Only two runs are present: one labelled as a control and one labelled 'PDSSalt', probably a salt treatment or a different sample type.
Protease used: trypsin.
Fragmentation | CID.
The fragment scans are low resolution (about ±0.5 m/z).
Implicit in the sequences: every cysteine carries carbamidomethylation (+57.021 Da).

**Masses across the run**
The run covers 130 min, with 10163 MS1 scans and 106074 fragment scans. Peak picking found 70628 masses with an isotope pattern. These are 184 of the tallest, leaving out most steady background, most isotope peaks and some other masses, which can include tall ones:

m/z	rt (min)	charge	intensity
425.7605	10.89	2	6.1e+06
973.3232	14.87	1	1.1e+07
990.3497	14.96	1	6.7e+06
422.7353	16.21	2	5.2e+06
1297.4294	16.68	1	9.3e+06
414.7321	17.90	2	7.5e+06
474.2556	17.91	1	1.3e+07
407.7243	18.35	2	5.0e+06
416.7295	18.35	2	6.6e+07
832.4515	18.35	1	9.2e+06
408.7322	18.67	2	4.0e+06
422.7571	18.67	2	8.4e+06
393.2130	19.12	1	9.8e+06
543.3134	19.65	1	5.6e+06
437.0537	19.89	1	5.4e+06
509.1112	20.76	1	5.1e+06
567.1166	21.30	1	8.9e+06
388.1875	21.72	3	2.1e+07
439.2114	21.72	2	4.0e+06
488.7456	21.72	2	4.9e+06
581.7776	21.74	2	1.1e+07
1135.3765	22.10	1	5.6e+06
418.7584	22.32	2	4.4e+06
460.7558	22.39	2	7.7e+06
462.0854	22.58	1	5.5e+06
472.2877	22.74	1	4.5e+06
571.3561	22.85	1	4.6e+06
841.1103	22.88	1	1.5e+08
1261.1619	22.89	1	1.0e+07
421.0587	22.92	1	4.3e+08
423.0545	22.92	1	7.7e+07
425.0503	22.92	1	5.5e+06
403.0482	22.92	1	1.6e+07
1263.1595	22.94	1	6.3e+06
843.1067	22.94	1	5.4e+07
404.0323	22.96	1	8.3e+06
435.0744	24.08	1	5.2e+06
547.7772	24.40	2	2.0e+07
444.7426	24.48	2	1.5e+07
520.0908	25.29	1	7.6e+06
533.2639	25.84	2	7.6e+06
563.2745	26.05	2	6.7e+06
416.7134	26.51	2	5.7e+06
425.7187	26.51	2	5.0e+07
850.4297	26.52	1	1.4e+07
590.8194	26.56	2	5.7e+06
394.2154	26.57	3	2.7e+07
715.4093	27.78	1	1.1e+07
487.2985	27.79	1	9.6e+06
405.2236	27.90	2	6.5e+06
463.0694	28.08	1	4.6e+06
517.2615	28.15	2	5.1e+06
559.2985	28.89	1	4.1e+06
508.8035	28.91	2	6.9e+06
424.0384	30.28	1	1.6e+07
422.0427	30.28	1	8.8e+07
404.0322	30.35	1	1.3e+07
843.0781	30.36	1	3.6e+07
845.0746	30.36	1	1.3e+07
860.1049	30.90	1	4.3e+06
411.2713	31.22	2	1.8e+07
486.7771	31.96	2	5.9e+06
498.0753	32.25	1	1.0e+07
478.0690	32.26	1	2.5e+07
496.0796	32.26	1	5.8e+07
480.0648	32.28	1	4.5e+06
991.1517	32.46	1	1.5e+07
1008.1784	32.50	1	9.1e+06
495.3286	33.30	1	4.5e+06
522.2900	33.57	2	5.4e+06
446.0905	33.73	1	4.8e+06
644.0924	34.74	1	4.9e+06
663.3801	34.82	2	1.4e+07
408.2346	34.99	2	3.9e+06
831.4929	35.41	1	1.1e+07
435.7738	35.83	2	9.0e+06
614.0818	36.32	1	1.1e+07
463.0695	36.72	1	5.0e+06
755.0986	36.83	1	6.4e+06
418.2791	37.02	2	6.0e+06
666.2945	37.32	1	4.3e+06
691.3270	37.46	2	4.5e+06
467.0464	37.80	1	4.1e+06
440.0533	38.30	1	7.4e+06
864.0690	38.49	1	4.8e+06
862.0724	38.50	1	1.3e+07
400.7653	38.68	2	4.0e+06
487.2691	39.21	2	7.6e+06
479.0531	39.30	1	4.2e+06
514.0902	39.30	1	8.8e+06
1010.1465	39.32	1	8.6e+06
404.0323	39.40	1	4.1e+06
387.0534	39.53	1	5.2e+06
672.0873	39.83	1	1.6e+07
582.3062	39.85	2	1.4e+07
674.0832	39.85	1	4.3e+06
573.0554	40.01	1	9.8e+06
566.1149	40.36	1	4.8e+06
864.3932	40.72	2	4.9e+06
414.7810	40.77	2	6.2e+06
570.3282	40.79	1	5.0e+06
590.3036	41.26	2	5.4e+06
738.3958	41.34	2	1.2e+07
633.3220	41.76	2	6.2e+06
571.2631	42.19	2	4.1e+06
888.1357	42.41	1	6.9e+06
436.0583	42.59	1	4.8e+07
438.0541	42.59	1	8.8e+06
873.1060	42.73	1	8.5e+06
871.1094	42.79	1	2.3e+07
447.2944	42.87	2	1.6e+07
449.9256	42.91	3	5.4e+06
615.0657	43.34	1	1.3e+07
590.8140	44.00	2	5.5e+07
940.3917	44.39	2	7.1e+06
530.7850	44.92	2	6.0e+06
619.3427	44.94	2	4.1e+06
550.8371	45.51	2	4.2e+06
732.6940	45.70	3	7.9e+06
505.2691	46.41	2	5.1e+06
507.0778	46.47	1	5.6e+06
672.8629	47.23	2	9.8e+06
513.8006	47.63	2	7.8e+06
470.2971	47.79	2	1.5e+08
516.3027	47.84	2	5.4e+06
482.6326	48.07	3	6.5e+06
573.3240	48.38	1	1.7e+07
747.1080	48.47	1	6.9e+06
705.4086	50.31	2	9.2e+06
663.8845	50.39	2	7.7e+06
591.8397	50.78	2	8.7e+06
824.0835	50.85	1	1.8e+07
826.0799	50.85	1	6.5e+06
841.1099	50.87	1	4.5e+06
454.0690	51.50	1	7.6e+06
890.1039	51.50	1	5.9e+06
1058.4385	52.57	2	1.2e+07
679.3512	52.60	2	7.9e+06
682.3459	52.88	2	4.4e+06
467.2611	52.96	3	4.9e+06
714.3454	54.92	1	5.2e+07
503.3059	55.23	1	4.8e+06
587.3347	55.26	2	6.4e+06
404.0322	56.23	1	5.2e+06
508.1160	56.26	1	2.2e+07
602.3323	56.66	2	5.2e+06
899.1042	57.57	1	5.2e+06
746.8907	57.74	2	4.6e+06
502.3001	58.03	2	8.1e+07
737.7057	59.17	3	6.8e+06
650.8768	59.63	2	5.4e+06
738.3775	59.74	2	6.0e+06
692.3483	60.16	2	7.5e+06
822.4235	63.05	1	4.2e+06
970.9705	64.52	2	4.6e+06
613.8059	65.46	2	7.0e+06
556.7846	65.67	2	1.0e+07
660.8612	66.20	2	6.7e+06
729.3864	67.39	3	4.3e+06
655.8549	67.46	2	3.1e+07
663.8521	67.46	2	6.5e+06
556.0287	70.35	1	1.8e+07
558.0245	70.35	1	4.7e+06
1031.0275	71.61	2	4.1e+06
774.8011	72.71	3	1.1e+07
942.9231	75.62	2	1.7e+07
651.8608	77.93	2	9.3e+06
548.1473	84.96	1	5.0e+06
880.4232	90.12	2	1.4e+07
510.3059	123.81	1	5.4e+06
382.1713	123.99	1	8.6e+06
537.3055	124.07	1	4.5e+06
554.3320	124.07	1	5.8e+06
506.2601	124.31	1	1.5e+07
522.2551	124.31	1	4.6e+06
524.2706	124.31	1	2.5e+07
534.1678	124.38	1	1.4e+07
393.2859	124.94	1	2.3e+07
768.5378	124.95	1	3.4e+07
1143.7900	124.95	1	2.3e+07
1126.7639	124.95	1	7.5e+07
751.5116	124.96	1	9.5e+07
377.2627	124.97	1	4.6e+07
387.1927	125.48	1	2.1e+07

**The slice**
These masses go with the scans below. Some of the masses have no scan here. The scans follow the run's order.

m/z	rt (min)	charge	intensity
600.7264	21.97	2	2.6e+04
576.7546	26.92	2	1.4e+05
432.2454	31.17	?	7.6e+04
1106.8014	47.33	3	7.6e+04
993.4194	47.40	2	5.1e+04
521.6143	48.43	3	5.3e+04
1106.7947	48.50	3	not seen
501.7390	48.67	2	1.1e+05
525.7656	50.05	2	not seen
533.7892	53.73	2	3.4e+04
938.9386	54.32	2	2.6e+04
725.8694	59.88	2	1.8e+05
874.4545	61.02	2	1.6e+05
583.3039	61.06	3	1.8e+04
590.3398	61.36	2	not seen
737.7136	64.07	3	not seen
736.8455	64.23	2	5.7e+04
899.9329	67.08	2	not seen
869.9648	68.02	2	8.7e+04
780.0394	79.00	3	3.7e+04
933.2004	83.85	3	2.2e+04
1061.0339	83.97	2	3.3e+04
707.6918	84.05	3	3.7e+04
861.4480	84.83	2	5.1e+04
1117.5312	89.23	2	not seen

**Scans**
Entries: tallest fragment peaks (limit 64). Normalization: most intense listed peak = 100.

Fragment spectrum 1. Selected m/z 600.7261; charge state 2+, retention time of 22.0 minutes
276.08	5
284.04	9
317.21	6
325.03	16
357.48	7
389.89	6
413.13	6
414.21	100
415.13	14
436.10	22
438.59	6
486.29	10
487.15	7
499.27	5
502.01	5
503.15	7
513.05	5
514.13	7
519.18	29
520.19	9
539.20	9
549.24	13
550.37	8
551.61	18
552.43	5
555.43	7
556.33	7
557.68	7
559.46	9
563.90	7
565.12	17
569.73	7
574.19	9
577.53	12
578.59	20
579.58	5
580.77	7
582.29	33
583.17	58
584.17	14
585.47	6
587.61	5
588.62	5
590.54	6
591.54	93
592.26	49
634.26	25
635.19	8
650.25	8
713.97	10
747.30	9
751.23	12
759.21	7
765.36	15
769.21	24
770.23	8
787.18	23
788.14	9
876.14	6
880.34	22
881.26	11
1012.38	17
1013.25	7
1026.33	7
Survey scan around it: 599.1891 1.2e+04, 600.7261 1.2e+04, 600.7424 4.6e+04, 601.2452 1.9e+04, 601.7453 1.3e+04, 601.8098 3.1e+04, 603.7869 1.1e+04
Peak identities: 276.08 (y2 +TR), 549.24 (y4 +LC), 650.25 (y5 +T), 765.36 (y6 +D), 880.34 (y7 +D), 436.10 (b3 +CCD), 1026.33 (b8), 747.30 (y6-H2O or b6-H2O), 591.54 (p-H2O++), 881.26 (y7 13C)
Likeliest peptide: CCDDTLCTR
Conf.: almost certain, 99%

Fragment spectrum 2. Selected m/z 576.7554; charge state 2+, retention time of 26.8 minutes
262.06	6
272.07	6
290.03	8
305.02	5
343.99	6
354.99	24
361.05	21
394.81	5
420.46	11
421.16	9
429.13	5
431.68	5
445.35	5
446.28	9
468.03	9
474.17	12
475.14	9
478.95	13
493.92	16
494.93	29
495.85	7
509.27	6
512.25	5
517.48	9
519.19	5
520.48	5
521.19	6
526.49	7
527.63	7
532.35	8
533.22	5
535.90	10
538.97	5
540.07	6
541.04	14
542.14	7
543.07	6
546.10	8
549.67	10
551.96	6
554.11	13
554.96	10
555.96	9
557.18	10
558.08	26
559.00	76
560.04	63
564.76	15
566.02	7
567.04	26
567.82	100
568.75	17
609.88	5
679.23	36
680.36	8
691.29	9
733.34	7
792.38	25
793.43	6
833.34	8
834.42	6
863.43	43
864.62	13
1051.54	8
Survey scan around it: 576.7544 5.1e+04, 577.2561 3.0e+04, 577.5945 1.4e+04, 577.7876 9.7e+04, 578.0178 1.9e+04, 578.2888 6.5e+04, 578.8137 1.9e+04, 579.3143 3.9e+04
Peak identities: 305.02 (y3 +GTK), 519.19 (y5 +VD), 679.23 (y6 +C), 792.38 (y7 +I), 863.43 (y8 +A), 290.03 (b2 +CE), 361.05 (b3 +A), 474.17 (b4 +I), 733.34 (b6 +CV), 272.07 (b2-H2O), 262.06 (a2), 446.28 (a4), 567.82 (p-H2O++), 680.36 (y6 13C), 793.43 (y7 13C), 864.62 (y8 13C)
Likeliest peptide: CEAICVDGTK
Conf.: almost certain, 99%

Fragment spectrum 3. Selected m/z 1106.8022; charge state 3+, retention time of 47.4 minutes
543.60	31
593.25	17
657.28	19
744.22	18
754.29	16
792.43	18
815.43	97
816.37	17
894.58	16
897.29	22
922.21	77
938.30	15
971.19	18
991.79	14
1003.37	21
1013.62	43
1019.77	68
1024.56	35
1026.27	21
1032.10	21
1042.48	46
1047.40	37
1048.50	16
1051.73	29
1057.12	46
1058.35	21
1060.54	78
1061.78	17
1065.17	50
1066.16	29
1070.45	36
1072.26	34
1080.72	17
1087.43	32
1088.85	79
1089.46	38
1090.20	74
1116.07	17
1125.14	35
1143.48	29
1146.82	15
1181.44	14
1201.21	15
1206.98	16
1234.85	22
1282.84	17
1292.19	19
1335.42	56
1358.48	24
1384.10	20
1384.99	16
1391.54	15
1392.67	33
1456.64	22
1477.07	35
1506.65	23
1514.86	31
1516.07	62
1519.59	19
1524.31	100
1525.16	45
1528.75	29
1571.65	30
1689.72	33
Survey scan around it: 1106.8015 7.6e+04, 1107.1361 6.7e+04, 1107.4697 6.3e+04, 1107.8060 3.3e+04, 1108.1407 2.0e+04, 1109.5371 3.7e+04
Peak identities: 593.25 (y12++), 815.43 (y18++), 922.21 (y21++ +GGV), 1060.54 (y24++ +GGY), 1234.85 (y27++ +GYQ), 1335.42 (y29++ +SN), 1456.64 (y31++ +EN), 1528.75 (y33++ +GS), 1019.77 (y33+++), 1689.72 (b17), 1524.31 (b33++), 1143.48 (b25-H2O++), 657.28 (y14++ or b13++), 1003.37 (b21++ or y22++), 1032.10 (y23++ or b22++), 1181.44 (b11-H2O or b26++)
Likeliest peptide: DFGSENSNGYQGGYGGVGSGDGAVAGGGDGERDPR
Conf.: highly likely, 90%

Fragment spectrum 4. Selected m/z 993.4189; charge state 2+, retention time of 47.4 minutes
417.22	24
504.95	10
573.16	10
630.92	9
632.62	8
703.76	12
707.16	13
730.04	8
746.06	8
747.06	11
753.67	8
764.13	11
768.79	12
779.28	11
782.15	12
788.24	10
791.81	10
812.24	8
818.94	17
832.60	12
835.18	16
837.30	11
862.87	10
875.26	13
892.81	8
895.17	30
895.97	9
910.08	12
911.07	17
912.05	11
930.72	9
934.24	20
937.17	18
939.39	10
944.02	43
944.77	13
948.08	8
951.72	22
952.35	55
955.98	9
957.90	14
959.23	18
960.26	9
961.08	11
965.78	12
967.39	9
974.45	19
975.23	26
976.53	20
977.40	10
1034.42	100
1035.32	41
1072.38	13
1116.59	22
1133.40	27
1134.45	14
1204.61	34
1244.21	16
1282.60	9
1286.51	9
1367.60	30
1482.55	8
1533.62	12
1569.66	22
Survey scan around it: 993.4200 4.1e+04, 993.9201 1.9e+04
Peak identities: 417.22 (y3 +NQR), 977.40 (y8), 1034.42 (y9 +G), 1133.40 (y10 +V), 1204.61 (y11 +A), 1367.60 (y12 +Y), 782.15 (b6), 952.35 (b8 +AV), 1569.66 (b14), 835.18 (b7-H2O), 1035.32 (y9 13C), 1134.45 (y10 13C)
Likeliest peptide: ECDDVYAVGDCATINQR
Conf.: almost certain, 99%

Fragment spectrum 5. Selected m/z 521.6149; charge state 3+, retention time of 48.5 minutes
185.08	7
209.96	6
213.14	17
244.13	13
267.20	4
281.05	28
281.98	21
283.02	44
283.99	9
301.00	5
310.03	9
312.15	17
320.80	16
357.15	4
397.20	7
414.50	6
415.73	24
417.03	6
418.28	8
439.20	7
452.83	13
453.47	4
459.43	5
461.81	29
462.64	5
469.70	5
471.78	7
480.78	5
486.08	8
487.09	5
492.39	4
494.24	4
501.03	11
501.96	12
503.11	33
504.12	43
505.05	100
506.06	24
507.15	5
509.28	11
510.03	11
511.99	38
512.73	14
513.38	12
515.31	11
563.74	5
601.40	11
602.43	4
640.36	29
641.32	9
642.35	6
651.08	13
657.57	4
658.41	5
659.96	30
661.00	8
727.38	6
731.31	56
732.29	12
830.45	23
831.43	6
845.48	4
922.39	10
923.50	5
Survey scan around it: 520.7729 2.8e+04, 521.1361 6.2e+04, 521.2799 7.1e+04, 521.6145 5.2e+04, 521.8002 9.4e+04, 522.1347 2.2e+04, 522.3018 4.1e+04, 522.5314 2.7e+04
Peak identities: 244.13 (y2 +PK), 640.36 (y6), 320.80 (y6++), 727.38 (y7 +S), 418.28 (b7++), 922.39 (b8 +S), 461.81 (b8++), 659.96 (b12++), 601.40 (b5-H2O), 452.83 (b8-H2O++), 515.31 (p-H2O+++), 641.32 (y6 13C), 923.50 (b8 13C)
Likeliest peptide: FKPVFDTSPAIDPK isolated at M+1
Conf.: almost certain, 99%

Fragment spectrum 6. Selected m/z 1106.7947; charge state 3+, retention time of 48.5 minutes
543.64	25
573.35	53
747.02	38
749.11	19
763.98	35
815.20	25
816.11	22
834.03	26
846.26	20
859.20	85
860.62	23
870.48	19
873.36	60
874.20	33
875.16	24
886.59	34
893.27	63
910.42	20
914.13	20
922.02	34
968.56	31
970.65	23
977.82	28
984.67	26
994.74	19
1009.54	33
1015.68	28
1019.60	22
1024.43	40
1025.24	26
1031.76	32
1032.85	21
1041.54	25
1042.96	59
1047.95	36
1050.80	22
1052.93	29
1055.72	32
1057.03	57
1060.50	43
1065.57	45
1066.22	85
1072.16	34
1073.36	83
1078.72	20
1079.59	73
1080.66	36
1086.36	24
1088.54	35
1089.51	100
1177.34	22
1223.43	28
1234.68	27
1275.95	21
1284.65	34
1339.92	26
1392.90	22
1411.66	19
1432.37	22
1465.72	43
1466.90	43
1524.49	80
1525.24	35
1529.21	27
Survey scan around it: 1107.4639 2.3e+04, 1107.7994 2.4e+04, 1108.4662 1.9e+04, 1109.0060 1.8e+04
Same precursor as scan 3. Shared peaks include that scan's b33++, y18++, y21++, y24++, y27++ and y33+++.
Peak identities: 1015.68 (y10), 1086.36 (y11 +A), 815.20 (y18++), 893.27 (y20++ +GV), 922.02 (y21++ +G), 1060.50 (y24++ +GGY), 1234.68 (y27++ +GYQ), 1019.60 (y33+++), 1466.90 (b32++), 1524.49 (b33++ +D), 1411.66 (y15-NH3), 1031.76 (b22++ or y23++)
Likeliest peptide: DFGSENSNGYQGGYGGVGSGDGAVAGGGDGERDPR
Conf.: about even, 60%

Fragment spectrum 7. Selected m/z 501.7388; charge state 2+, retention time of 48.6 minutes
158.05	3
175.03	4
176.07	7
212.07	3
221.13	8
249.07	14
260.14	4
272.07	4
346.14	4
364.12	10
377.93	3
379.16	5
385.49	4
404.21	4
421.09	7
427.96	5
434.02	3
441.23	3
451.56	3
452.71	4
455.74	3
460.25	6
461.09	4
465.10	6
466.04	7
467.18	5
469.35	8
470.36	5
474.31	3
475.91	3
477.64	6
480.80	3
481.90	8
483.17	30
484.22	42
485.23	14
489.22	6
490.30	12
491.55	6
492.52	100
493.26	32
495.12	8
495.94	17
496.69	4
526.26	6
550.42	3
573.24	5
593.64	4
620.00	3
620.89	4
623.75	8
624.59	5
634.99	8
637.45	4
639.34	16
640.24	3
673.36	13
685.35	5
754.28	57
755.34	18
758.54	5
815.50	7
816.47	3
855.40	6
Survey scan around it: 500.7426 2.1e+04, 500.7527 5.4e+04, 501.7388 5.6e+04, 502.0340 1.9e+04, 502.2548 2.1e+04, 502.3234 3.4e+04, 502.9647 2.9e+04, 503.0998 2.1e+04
Peak identities: 175.03 (y1 +R), 421.09 (y3 +M[Oxidation]V), 639.34 (y5 +FA), 754.28 (y6 +D), 855.40 (y7 +T), 249.07 (b2 +FT), 364.12 (b3 +D), 158.05 (y1-NH3), 404.21 (y3-NH3), 346.14 (b3-H2O), 221.13 (a2), 483.17 (a4), 492.52 (p-H2O++), 640.24 (y5 13C), 755.34 (y6 13C)
Likeliest peptide: FTDFAM[Oxidation]VR
Conf.: almost certain, 99%

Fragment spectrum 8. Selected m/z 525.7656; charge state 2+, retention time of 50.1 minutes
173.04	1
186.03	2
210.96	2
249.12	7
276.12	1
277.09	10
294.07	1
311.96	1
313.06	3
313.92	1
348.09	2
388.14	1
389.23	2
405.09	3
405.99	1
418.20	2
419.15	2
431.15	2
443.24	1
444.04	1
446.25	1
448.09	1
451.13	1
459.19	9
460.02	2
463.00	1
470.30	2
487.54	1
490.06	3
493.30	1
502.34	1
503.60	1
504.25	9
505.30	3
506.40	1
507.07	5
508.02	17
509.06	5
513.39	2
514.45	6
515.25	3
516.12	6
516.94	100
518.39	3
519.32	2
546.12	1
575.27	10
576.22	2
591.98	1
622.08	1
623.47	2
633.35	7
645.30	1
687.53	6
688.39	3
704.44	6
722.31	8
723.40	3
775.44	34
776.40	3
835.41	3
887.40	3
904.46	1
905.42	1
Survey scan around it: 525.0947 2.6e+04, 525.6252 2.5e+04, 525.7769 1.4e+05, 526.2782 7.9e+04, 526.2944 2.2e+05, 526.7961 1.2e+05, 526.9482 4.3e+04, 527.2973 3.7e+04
Peak identities: 518.39 (y4), 575.27 (y5 +G), 775.44 (y7 +SL), 459.19 (b4-NH3), 516.12 (b5-NH3), 516.94 (p-H2O++), 460.02 (b4-NH3 13C), 576.22 (y5 13C), 776.40 (y7 13C)
Likeliest peptide: QM[Oxidation]SLGELTR
Conf.: highly likely, 90%

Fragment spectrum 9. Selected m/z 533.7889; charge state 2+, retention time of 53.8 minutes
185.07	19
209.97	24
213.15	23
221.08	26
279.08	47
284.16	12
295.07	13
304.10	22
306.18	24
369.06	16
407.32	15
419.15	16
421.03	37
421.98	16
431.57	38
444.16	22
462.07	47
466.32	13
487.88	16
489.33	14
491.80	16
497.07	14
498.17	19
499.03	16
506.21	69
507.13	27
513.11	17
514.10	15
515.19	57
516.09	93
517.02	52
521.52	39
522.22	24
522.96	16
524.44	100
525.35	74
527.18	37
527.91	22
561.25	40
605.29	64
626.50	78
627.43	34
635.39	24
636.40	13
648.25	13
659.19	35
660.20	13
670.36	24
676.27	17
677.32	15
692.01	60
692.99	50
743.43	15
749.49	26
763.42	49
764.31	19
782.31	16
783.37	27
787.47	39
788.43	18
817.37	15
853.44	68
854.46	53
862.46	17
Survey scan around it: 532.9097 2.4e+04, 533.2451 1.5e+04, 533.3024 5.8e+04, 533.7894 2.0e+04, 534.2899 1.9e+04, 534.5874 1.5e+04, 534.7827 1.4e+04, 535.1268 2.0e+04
Peak identities: 306.18 (y2 +MR), 419.15 (y3 +I), 506.21 (y4 +S), 605.29 (y5 +V), 676.27 (y6 +A), 763.42 (y7 +S), 862.46 (y8 +V), 304.10 (b3 +GFV), 462.07 (b5 +SA), 561.25 (b6 +V), 648.25 (b7 +S), 444.16 (b5-H2O), 743.43 (b8-H2O), 507.13 (y4 13C), 764.31 (y7 13C)
Likeliest peptide: GFVSAVSIMR
Conf.: almost certain, 99%

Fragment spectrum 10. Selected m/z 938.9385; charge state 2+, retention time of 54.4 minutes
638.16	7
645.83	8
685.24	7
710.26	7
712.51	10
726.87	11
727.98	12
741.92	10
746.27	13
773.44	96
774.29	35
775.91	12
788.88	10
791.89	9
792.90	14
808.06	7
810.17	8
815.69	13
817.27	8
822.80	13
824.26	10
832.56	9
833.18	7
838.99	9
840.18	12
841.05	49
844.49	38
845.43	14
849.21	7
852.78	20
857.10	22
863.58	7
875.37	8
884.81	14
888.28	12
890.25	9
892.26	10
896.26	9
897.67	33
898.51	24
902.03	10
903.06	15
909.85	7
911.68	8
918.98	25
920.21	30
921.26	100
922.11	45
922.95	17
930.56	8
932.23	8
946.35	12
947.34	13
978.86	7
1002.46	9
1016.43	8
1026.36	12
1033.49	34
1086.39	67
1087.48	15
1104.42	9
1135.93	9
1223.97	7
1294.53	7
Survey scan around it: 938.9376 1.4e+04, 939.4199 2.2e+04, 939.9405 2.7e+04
Peak identities: 773.44 (y9), 844.49 (y10 +A), 1002.46 (y12 +AS), 746.27 (b7), 875.37 (b8 +E), 946.35 (b9 +A), 1033.49 (b10 +S), 774.29 (y9 13C), 845.43 (y10 13C)
Likeliest peptide: [Acetyl]-MEVATATEASAPAASGGASR
Conf.: highly likely, 90%

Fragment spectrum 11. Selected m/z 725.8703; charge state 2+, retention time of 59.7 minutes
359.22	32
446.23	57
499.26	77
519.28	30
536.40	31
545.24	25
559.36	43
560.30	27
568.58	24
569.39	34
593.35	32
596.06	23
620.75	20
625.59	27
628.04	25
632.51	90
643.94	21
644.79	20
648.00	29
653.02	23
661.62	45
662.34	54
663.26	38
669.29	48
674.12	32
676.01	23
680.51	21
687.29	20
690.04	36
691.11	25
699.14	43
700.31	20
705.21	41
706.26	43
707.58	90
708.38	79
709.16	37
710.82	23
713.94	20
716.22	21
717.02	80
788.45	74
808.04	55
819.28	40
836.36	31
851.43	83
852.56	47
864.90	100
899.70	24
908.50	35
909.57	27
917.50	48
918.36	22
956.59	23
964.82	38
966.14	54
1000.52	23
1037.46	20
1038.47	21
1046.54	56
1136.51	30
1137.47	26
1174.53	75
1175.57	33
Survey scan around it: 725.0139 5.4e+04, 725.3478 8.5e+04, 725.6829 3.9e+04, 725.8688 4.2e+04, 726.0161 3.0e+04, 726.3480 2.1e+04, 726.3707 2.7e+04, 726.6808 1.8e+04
Peak identities: 359.22 (y3 +IAR), 545.24 (y4 +W), 788.45 (y7 +GVS), 917.50 (y8 +E), 1046.54 (y9 +E), 559.36 (y10++ +A), 1174.53 (y11 +G), 669.29 (y12++ +Y), 717.02 (p-H2O++), 918.36 (y8 13C), 1175.57 (y11 13C)
Likeliest peptide: LYGAEEGVSWIAR
Conf.: almost certain, 99%

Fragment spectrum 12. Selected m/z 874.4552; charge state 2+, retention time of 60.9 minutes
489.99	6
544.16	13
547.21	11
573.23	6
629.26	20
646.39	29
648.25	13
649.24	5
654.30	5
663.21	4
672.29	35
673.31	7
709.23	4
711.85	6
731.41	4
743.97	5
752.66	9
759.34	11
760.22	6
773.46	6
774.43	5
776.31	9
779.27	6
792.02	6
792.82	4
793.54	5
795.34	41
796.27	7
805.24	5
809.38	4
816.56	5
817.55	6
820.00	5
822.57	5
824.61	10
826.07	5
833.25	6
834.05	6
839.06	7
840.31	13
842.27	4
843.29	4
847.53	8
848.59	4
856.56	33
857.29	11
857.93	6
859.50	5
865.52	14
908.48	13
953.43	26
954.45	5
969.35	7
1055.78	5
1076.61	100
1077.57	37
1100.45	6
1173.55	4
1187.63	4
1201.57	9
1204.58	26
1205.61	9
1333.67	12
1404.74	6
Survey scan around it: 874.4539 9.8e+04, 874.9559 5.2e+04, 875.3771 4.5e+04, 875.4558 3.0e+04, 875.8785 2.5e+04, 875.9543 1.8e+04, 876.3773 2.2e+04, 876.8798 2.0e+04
Peak identities: 547.21 (y5), 648.25 (y6 +T), 795.34 (y7 +F), 908.48 (y8 +I), 1076.61 (y10 +PA), 1204.58 (y11 +Q), 1333.67 (y12 +E), 1404.74 (y13 +A), 752.66 (y14++ +V), 544.16 (b5), 672.29 (b6 +Q), 840.31 (b8 +PA), 953.43 (b9 +I), 1100.45 (b10 +F), 1201.57 (b11 +T), 1187.63 (y11-NH3), 654.30 (b6-H2O), 1173.55 (a11), 865.52 (p-H2O++), 649.24 (y6 13C), 673.31 (b6 13C), 796.27 (y7 13C), 954.45 (b9 13C), 1077.57 (y10 13C), 1205.61 (y11 13C)
Likeliest peptide: MLVAEQPAIFTGSEVR
Conf.: almost certain, 99%

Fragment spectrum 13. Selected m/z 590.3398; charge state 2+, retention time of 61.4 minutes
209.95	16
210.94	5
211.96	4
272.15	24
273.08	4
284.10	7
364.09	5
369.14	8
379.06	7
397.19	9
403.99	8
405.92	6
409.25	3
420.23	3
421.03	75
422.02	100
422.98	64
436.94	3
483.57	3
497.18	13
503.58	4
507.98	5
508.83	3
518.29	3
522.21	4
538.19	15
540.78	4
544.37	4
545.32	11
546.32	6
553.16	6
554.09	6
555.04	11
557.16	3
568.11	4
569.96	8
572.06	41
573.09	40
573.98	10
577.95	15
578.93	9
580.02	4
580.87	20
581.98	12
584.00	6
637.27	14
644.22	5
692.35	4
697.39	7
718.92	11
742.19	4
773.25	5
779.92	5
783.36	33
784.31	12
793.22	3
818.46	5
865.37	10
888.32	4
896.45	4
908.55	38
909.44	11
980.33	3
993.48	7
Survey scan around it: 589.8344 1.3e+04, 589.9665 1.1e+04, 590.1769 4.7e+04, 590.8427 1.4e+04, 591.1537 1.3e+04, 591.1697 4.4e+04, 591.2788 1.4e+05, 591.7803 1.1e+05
Peak identities: 272.15 (y2 +PR), 783.36 (y7), 896.45 (y8 +I), 284.10 (b3 +LGL), 397.19 (b4 +I), 908.55 (b9), 369.14 (y3-H2O or a4), 784.31 (y7 13C), 909.44 (b9 13C)
Likeliest peptide: LGLIPLDADPR
Conf.: about even, 50%

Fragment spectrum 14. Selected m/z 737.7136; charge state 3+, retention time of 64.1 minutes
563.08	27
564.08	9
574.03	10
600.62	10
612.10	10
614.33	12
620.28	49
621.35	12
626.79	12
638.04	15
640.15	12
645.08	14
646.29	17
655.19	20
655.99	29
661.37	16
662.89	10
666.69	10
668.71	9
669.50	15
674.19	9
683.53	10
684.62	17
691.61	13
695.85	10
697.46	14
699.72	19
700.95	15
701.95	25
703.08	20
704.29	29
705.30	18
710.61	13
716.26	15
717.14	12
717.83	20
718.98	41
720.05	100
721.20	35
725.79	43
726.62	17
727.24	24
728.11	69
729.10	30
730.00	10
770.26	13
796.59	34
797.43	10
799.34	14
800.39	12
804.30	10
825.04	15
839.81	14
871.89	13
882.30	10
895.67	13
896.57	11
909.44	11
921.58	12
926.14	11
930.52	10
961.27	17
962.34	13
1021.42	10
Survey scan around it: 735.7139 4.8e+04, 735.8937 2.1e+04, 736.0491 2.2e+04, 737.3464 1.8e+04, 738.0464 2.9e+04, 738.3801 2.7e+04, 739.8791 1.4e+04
Peak identities: 620.28 (y7), 804.30 (y9 +AI), 600.62 (y13++), 614.33 (b7), 770.26 (b9 +GV), 796.59 (b17++), 825.04 (b18++ +G), 961.27 (b21++ +GQS), 621.35 (y7 13C)
Likeliest peptide: LDGDAAAGVELPQVAAIGGQSSGK
Conf.: about even, 40%

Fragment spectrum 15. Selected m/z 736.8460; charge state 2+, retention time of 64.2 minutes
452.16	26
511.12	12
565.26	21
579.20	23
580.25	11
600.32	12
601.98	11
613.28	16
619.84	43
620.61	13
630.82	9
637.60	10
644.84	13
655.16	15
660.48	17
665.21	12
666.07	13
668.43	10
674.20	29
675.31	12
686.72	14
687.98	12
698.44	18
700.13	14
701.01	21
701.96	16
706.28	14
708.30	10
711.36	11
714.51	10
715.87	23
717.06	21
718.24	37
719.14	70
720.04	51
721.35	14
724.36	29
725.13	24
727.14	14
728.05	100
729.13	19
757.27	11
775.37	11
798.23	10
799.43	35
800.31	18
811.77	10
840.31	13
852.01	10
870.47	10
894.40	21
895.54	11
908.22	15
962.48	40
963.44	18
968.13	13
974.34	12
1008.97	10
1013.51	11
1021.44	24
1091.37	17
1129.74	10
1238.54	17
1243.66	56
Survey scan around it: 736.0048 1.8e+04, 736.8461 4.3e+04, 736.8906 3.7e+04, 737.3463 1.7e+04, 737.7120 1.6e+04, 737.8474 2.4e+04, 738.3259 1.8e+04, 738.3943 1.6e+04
Peak identities: 452.16 (y3 +NYR), 565.26 (y4 +L), 799.43 (y6 +AY), 962.48 (y7 +Y), 1091.37 (y8 +E), 1238.54 (y9 +F), 619.84 (y9++), 511.12 (b4), 674.20 (b5 +Y), 1021.44 (b8 +AYL), 728.05 (p-H2O++), 675.31 (b5 13C), 800.31 (y6 13C), 963.44 (y7 13C)
Likeliest peptide: YAFEYAYLNYR
Conf.: almost certain, 99%

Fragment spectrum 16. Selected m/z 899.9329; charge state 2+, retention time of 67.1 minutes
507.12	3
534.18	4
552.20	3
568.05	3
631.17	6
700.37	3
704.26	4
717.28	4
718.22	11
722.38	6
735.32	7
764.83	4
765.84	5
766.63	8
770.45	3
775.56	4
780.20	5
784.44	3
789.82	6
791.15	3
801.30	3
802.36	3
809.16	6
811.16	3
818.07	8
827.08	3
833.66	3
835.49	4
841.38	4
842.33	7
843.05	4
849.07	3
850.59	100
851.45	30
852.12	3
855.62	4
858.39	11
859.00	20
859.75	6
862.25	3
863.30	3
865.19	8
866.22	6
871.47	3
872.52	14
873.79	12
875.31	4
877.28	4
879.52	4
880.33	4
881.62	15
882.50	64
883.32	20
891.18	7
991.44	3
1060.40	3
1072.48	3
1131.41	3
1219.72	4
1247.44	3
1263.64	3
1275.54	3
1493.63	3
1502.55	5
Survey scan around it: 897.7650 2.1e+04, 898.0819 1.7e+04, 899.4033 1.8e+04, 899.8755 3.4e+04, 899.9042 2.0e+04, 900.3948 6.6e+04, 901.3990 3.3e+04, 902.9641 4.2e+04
Peak identities: 552.20 (y4), 722.38 (y6 +AV), 991.44 (y9 +GLV), 865.19 (b8), 534.18 (y4-H2O), 791.15 (b7-NH3), 1060.40 (b10-NH3), 1131.41 (b11-NH3), 866.22 (b8 13C)
Likeliest peptide: DGNETYQGLVAVYDVR
Conf.: more likely than not, 65%

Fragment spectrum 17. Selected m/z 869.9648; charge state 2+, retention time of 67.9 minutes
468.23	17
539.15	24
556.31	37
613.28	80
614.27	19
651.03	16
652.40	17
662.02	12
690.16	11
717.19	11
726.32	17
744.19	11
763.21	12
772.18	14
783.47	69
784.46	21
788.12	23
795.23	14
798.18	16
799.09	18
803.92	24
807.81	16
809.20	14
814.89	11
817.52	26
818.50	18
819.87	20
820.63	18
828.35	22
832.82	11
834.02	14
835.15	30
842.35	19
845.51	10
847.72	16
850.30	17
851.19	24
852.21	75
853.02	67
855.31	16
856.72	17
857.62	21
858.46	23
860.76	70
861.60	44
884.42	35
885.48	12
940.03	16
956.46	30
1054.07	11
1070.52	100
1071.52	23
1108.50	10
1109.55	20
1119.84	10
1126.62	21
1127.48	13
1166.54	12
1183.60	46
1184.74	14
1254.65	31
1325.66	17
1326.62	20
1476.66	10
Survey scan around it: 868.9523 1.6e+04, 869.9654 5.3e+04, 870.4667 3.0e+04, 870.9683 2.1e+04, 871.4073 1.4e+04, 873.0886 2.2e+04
Peak identities: 556.31 (y5), 613.28 (y6 +G), 726.32 (y7 +I), 783.47 (y8 +G), 884.42 (y9 +T), 1070.52 (y10 +W), 1183.60 (y11 +L), 1254.65 (y12 +A), 1325.66 (y13 +A), 855.31 (b8), 956.46 (b9 +T), 1126.62 (b11 +GI), 468.23 (b5-NH3), 539.15 (b6-NH3), 652.40 (b7-NH3), 1108.50 (b11-H2O), 1109.55 (b11-NH3), 1166.54 (b12-NH3), 1476.66 (b15-NH3), 860.76 (p-H2O++), 614.27 (y6 13C), 784.46 (y8 13C), 885.48 (y9 13C), 1071.52 (y10 13C), 1127.48 (b11 13C), 1184.74 (y11 13C)
Likeliest peptide: QEGVAALWTGIGPNVAR
Conf.: almost certain, 99%

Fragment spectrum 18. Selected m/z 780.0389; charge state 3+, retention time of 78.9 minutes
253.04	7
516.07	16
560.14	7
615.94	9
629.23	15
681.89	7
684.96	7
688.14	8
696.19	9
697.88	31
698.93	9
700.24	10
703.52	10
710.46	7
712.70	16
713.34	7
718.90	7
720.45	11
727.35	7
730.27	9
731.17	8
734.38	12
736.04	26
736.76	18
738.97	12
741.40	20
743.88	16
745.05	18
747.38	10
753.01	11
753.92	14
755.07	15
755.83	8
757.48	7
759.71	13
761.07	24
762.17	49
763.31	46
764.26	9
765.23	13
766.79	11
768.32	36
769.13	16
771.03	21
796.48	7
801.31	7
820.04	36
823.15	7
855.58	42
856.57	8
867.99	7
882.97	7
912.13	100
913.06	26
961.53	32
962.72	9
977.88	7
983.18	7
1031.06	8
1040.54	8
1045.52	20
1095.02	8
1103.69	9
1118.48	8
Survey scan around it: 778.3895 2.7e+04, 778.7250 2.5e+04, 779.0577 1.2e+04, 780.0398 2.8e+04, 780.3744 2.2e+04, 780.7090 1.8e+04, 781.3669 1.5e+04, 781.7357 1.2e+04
Peak identities: 703.52 (y6), 712.70 (y12++), 820.04 (y14++ +LT), 855.58 (y15++ +A), 912.13 (y16++ +L), 961.53 (y17++ +V), 516.07 (b5), 629.23 (b6 +L), 700.24 (b7 +A), 882.97 (b16++)
Likeliest peptide: DGDEVLALTESTFEKEVGQDR
Conf.: highly likely, 90%

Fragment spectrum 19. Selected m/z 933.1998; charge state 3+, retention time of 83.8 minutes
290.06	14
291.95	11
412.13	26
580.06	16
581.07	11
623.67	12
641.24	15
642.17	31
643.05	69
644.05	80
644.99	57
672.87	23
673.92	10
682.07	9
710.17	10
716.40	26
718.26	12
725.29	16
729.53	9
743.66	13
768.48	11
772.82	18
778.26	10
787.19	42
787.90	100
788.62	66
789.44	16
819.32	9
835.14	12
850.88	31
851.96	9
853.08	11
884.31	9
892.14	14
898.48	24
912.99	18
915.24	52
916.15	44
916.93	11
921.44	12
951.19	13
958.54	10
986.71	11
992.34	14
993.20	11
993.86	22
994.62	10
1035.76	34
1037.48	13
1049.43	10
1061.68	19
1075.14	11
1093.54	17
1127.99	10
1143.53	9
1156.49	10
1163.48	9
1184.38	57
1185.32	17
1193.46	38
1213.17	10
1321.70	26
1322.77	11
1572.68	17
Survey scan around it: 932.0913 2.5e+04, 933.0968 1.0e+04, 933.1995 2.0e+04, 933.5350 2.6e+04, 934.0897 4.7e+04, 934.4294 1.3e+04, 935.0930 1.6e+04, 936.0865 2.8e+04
Peak identities: none made
Likeliest peptide: no confident match

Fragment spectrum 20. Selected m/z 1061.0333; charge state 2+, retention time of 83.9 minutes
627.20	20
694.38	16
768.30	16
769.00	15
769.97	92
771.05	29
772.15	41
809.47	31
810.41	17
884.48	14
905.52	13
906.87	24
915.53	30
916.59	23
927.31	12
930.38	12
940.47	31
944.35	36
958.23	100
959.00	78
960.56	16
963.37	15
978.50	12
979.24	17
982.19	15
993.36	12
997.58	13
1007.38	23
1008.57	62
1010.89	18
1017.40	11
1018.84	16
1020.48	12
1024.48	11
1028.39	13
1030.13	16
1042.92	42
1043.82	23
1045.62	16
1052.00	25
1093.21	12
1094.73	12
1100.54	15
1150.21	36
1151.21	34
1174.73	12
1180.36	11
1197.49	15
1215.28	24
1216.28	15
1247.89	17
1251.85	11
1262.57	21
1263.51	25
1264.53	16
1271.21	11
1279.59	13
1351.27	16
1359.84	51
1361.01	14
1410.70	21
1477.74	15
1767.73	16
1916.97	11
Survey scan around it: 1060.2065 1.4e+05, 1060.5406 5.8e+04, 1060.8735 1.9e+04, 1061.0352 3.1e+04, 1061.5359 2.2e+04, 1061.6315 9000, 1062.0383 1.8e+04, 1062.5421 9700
Peak identities: 627.20 (y6), 930.38 (y9 +MGD), 1100.54 (y11 +GL), 1410.70 (y13 +YF), 940.47 (y18++), 694.38 (b7-NH3), 1174.73 (b11-NH3), 1477.74 (b14-NH3), 1052.00 (p-H2O++)
Likeliest peptide: QLIGPAMYFGLMGDGQPIGR
Conf.: highly likely, 90%

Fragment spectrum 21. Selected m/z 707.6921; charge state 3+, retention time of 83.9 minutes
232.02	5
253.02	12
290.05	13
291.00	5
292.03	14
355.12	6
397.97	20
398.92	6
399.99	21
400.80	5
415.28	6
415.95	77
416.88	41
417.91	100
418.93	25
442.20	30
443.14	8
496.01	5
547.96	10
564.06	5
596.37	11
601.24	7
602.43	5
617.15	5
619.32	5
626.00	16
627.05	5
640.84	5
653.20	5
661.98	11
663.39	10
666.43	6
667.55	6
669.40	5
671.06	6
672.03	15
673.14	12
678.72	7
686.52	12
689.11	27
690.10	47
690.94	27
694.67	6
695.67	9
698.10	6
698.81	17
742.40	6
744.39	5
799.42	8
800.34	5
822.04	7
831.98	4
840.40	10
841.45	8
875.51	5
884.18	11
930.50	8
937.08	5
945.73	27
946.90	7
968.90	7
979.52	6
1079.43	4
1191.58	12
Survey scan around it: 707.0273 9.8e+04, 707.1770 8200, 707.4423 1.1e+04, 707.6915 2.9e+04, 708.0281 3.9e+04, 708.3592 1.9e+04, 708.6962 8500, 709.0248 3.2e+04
Peak identities: 232.02 (y2 +GR), 442.20 (y4 +PI), 742.40 (y7 +DGQ), 799.42 (y8 +G), 930.50 (y9 +M), 884.18 (y17++), 355.12 (b3 +QLI), 1191.58 (b11), 596.37 (b11++), 661.98 (b12++ +M), 690.10 (b13++ +G), 840.40 (b16++ +DGQ), 945.73 (b18++ +PI), 443.14 (y4 13C), 800.34 (y8 13C)
Likeliest peptide: QLIGPAMYFGLMGDGQPIGR
Conf.: highly likely, 90%

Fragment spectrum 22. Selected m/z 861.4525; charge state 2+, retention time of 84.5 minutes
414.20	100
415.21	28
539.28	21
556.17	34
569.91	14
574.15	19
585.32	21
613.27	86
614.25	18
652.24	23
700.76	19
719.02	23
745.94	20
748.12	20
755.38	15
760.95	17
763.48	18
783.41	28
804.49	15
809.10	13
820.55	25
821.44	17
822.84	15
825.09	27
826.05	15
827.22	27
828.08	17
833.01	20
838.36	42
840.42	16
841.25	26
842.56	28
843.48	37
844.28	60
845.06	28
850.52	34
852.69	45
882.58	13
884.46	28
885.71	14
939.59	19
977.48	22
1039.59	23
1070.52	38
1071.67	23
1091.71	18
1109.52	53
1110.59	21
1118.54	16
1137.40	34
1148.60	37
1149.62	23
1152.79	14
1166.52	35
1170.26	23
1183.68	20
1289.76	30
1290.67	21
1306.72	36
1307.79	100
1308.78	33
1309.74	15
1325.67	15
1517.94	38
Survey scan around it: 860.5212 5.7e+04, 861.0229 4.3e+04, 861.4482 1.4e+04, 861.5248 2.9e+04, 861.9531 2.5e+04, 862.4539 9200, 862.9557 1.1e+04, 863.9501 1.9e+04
Against scan 17, this peptide measures about 17.02 Da lighter. Recurring here: scan 17's y5, y6, y8, y9, y10, y11 and y13. Moved by the same mass: that scan's b8 to 838.36, b11 to 1109.52.
Peak identities: 556.17 (y5), 613.27 (y6 +G), 783.41 (y8 +GI), 884.46 (y9 +T), 1070.52 (y10 +W), 1183.68 (y11 +L), 1325.67 (y13 +AA), 652.24 (b7), 838.36 (b8 +W), 1109.52 (b11 +TGI), 1166.52 (b12 +G), 1148.60 (b12-H2O), 539.28 (b6 or y5-NH3), 852.69 (p-H2O++), 614.25 (y6 13C), 1071.67 (y10 13C), 1110.59 (b11 13C), 1149.62 (b12-H2O 13C)
Likeliest peptide: [Gln->pyro-Glu]-QEGVAALWTGIGPNVAR
Conf.: highly likely, 90%

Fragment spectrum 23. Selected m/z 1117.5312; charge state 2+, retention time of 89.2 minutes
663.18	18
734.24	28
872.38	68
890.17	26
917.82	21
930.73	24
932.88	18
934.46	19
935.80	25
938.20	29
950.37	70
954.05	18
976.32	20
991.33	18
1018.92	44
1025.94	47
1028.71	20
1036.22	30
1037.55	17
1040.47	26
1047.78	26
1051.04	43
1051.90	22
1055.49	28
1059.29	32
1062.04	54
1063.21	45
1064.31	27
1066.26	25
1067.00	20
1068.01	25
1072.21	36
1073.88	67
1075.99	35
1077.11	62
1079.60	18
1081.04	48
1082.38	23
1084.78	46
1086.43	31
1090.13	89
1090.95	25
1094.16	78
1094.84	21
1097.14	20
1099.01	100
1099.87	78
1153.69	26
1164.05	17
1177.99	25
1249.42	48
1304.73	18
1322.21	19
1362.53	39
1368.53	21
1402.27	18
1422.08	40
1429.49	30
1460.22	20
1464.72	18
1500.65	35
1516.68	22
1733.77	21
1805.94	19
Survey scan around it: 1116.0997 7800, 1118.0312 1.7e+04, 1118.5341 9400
Peak identities: 663.18 (y5), 734.24 (y6 +A), 950.37 (y8 +DT), 1249.42 (y11 +DAL), 1362.53 (y12 +I), 872.38 (b9), 1500.65 (b15), 1082.38 (b11-H2O)
Likeliest peptide: ETVTAADAIIDALDTAEEEEK
Conf.: highly likely, 90%

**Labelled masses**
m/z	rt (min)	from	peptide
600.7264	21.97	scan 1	CCDDTLCTR
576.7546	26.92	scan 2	CEAICVDGTK
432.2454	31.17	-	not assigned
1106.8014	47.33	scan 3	DFGSENSNGYQGGYGGVGSGDGAVAGGGDGERDPR
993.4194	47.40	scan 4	ECDDVYAVGDCATINQR
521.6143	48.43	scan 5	FKPVFDTSPAIDPK isolated at M+1
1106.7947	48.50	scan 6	DFGSENSNGYQGGYGGVGSGDGAVAGGGDGERDPR (uncertain)
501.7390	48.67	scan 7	FTDFAM[Oxidation]VR
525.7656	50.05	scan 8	QM[Oxidation]SLGELTR
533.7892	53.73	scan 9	GFVSAVSIMR
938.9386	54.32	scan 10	[Acetyl]-MEVATATEASAPAASGGASR
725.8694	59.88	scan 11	LYGAEEGVSWIAR
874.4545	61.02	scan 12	MLVAEQPAIFTGSEVR
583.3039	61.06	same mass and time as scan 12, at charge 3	MLVAEQPAIFTGSEVR
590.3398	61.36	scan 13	LGLIPLDADPR (only a guess)
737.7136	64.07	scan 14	LDGDAAAGVELPQVAAIGGQSSGK (only a guess)
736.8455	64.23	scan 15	YAFEYAYLNYR
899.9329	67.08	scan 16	DGNETYQGLVAVYDVR (uncertain)
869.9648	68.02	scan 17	QEGVAALWTGIGPNVAR
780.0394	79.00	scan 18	DGDEVLALTESTFEKEVGQDR
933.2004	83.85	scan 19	not assigned
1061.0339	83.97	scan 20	QLIGPAMYFGLMGDGQPIGR
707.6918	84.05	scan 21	QLIGPAMYFGLMGDGQPIGR
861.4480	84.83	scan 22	[Gln->pyro-Glu]-QEGVAALWTGIGPNVAR
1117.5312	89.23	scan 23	ETVTAADAIIDALDTAEEEEK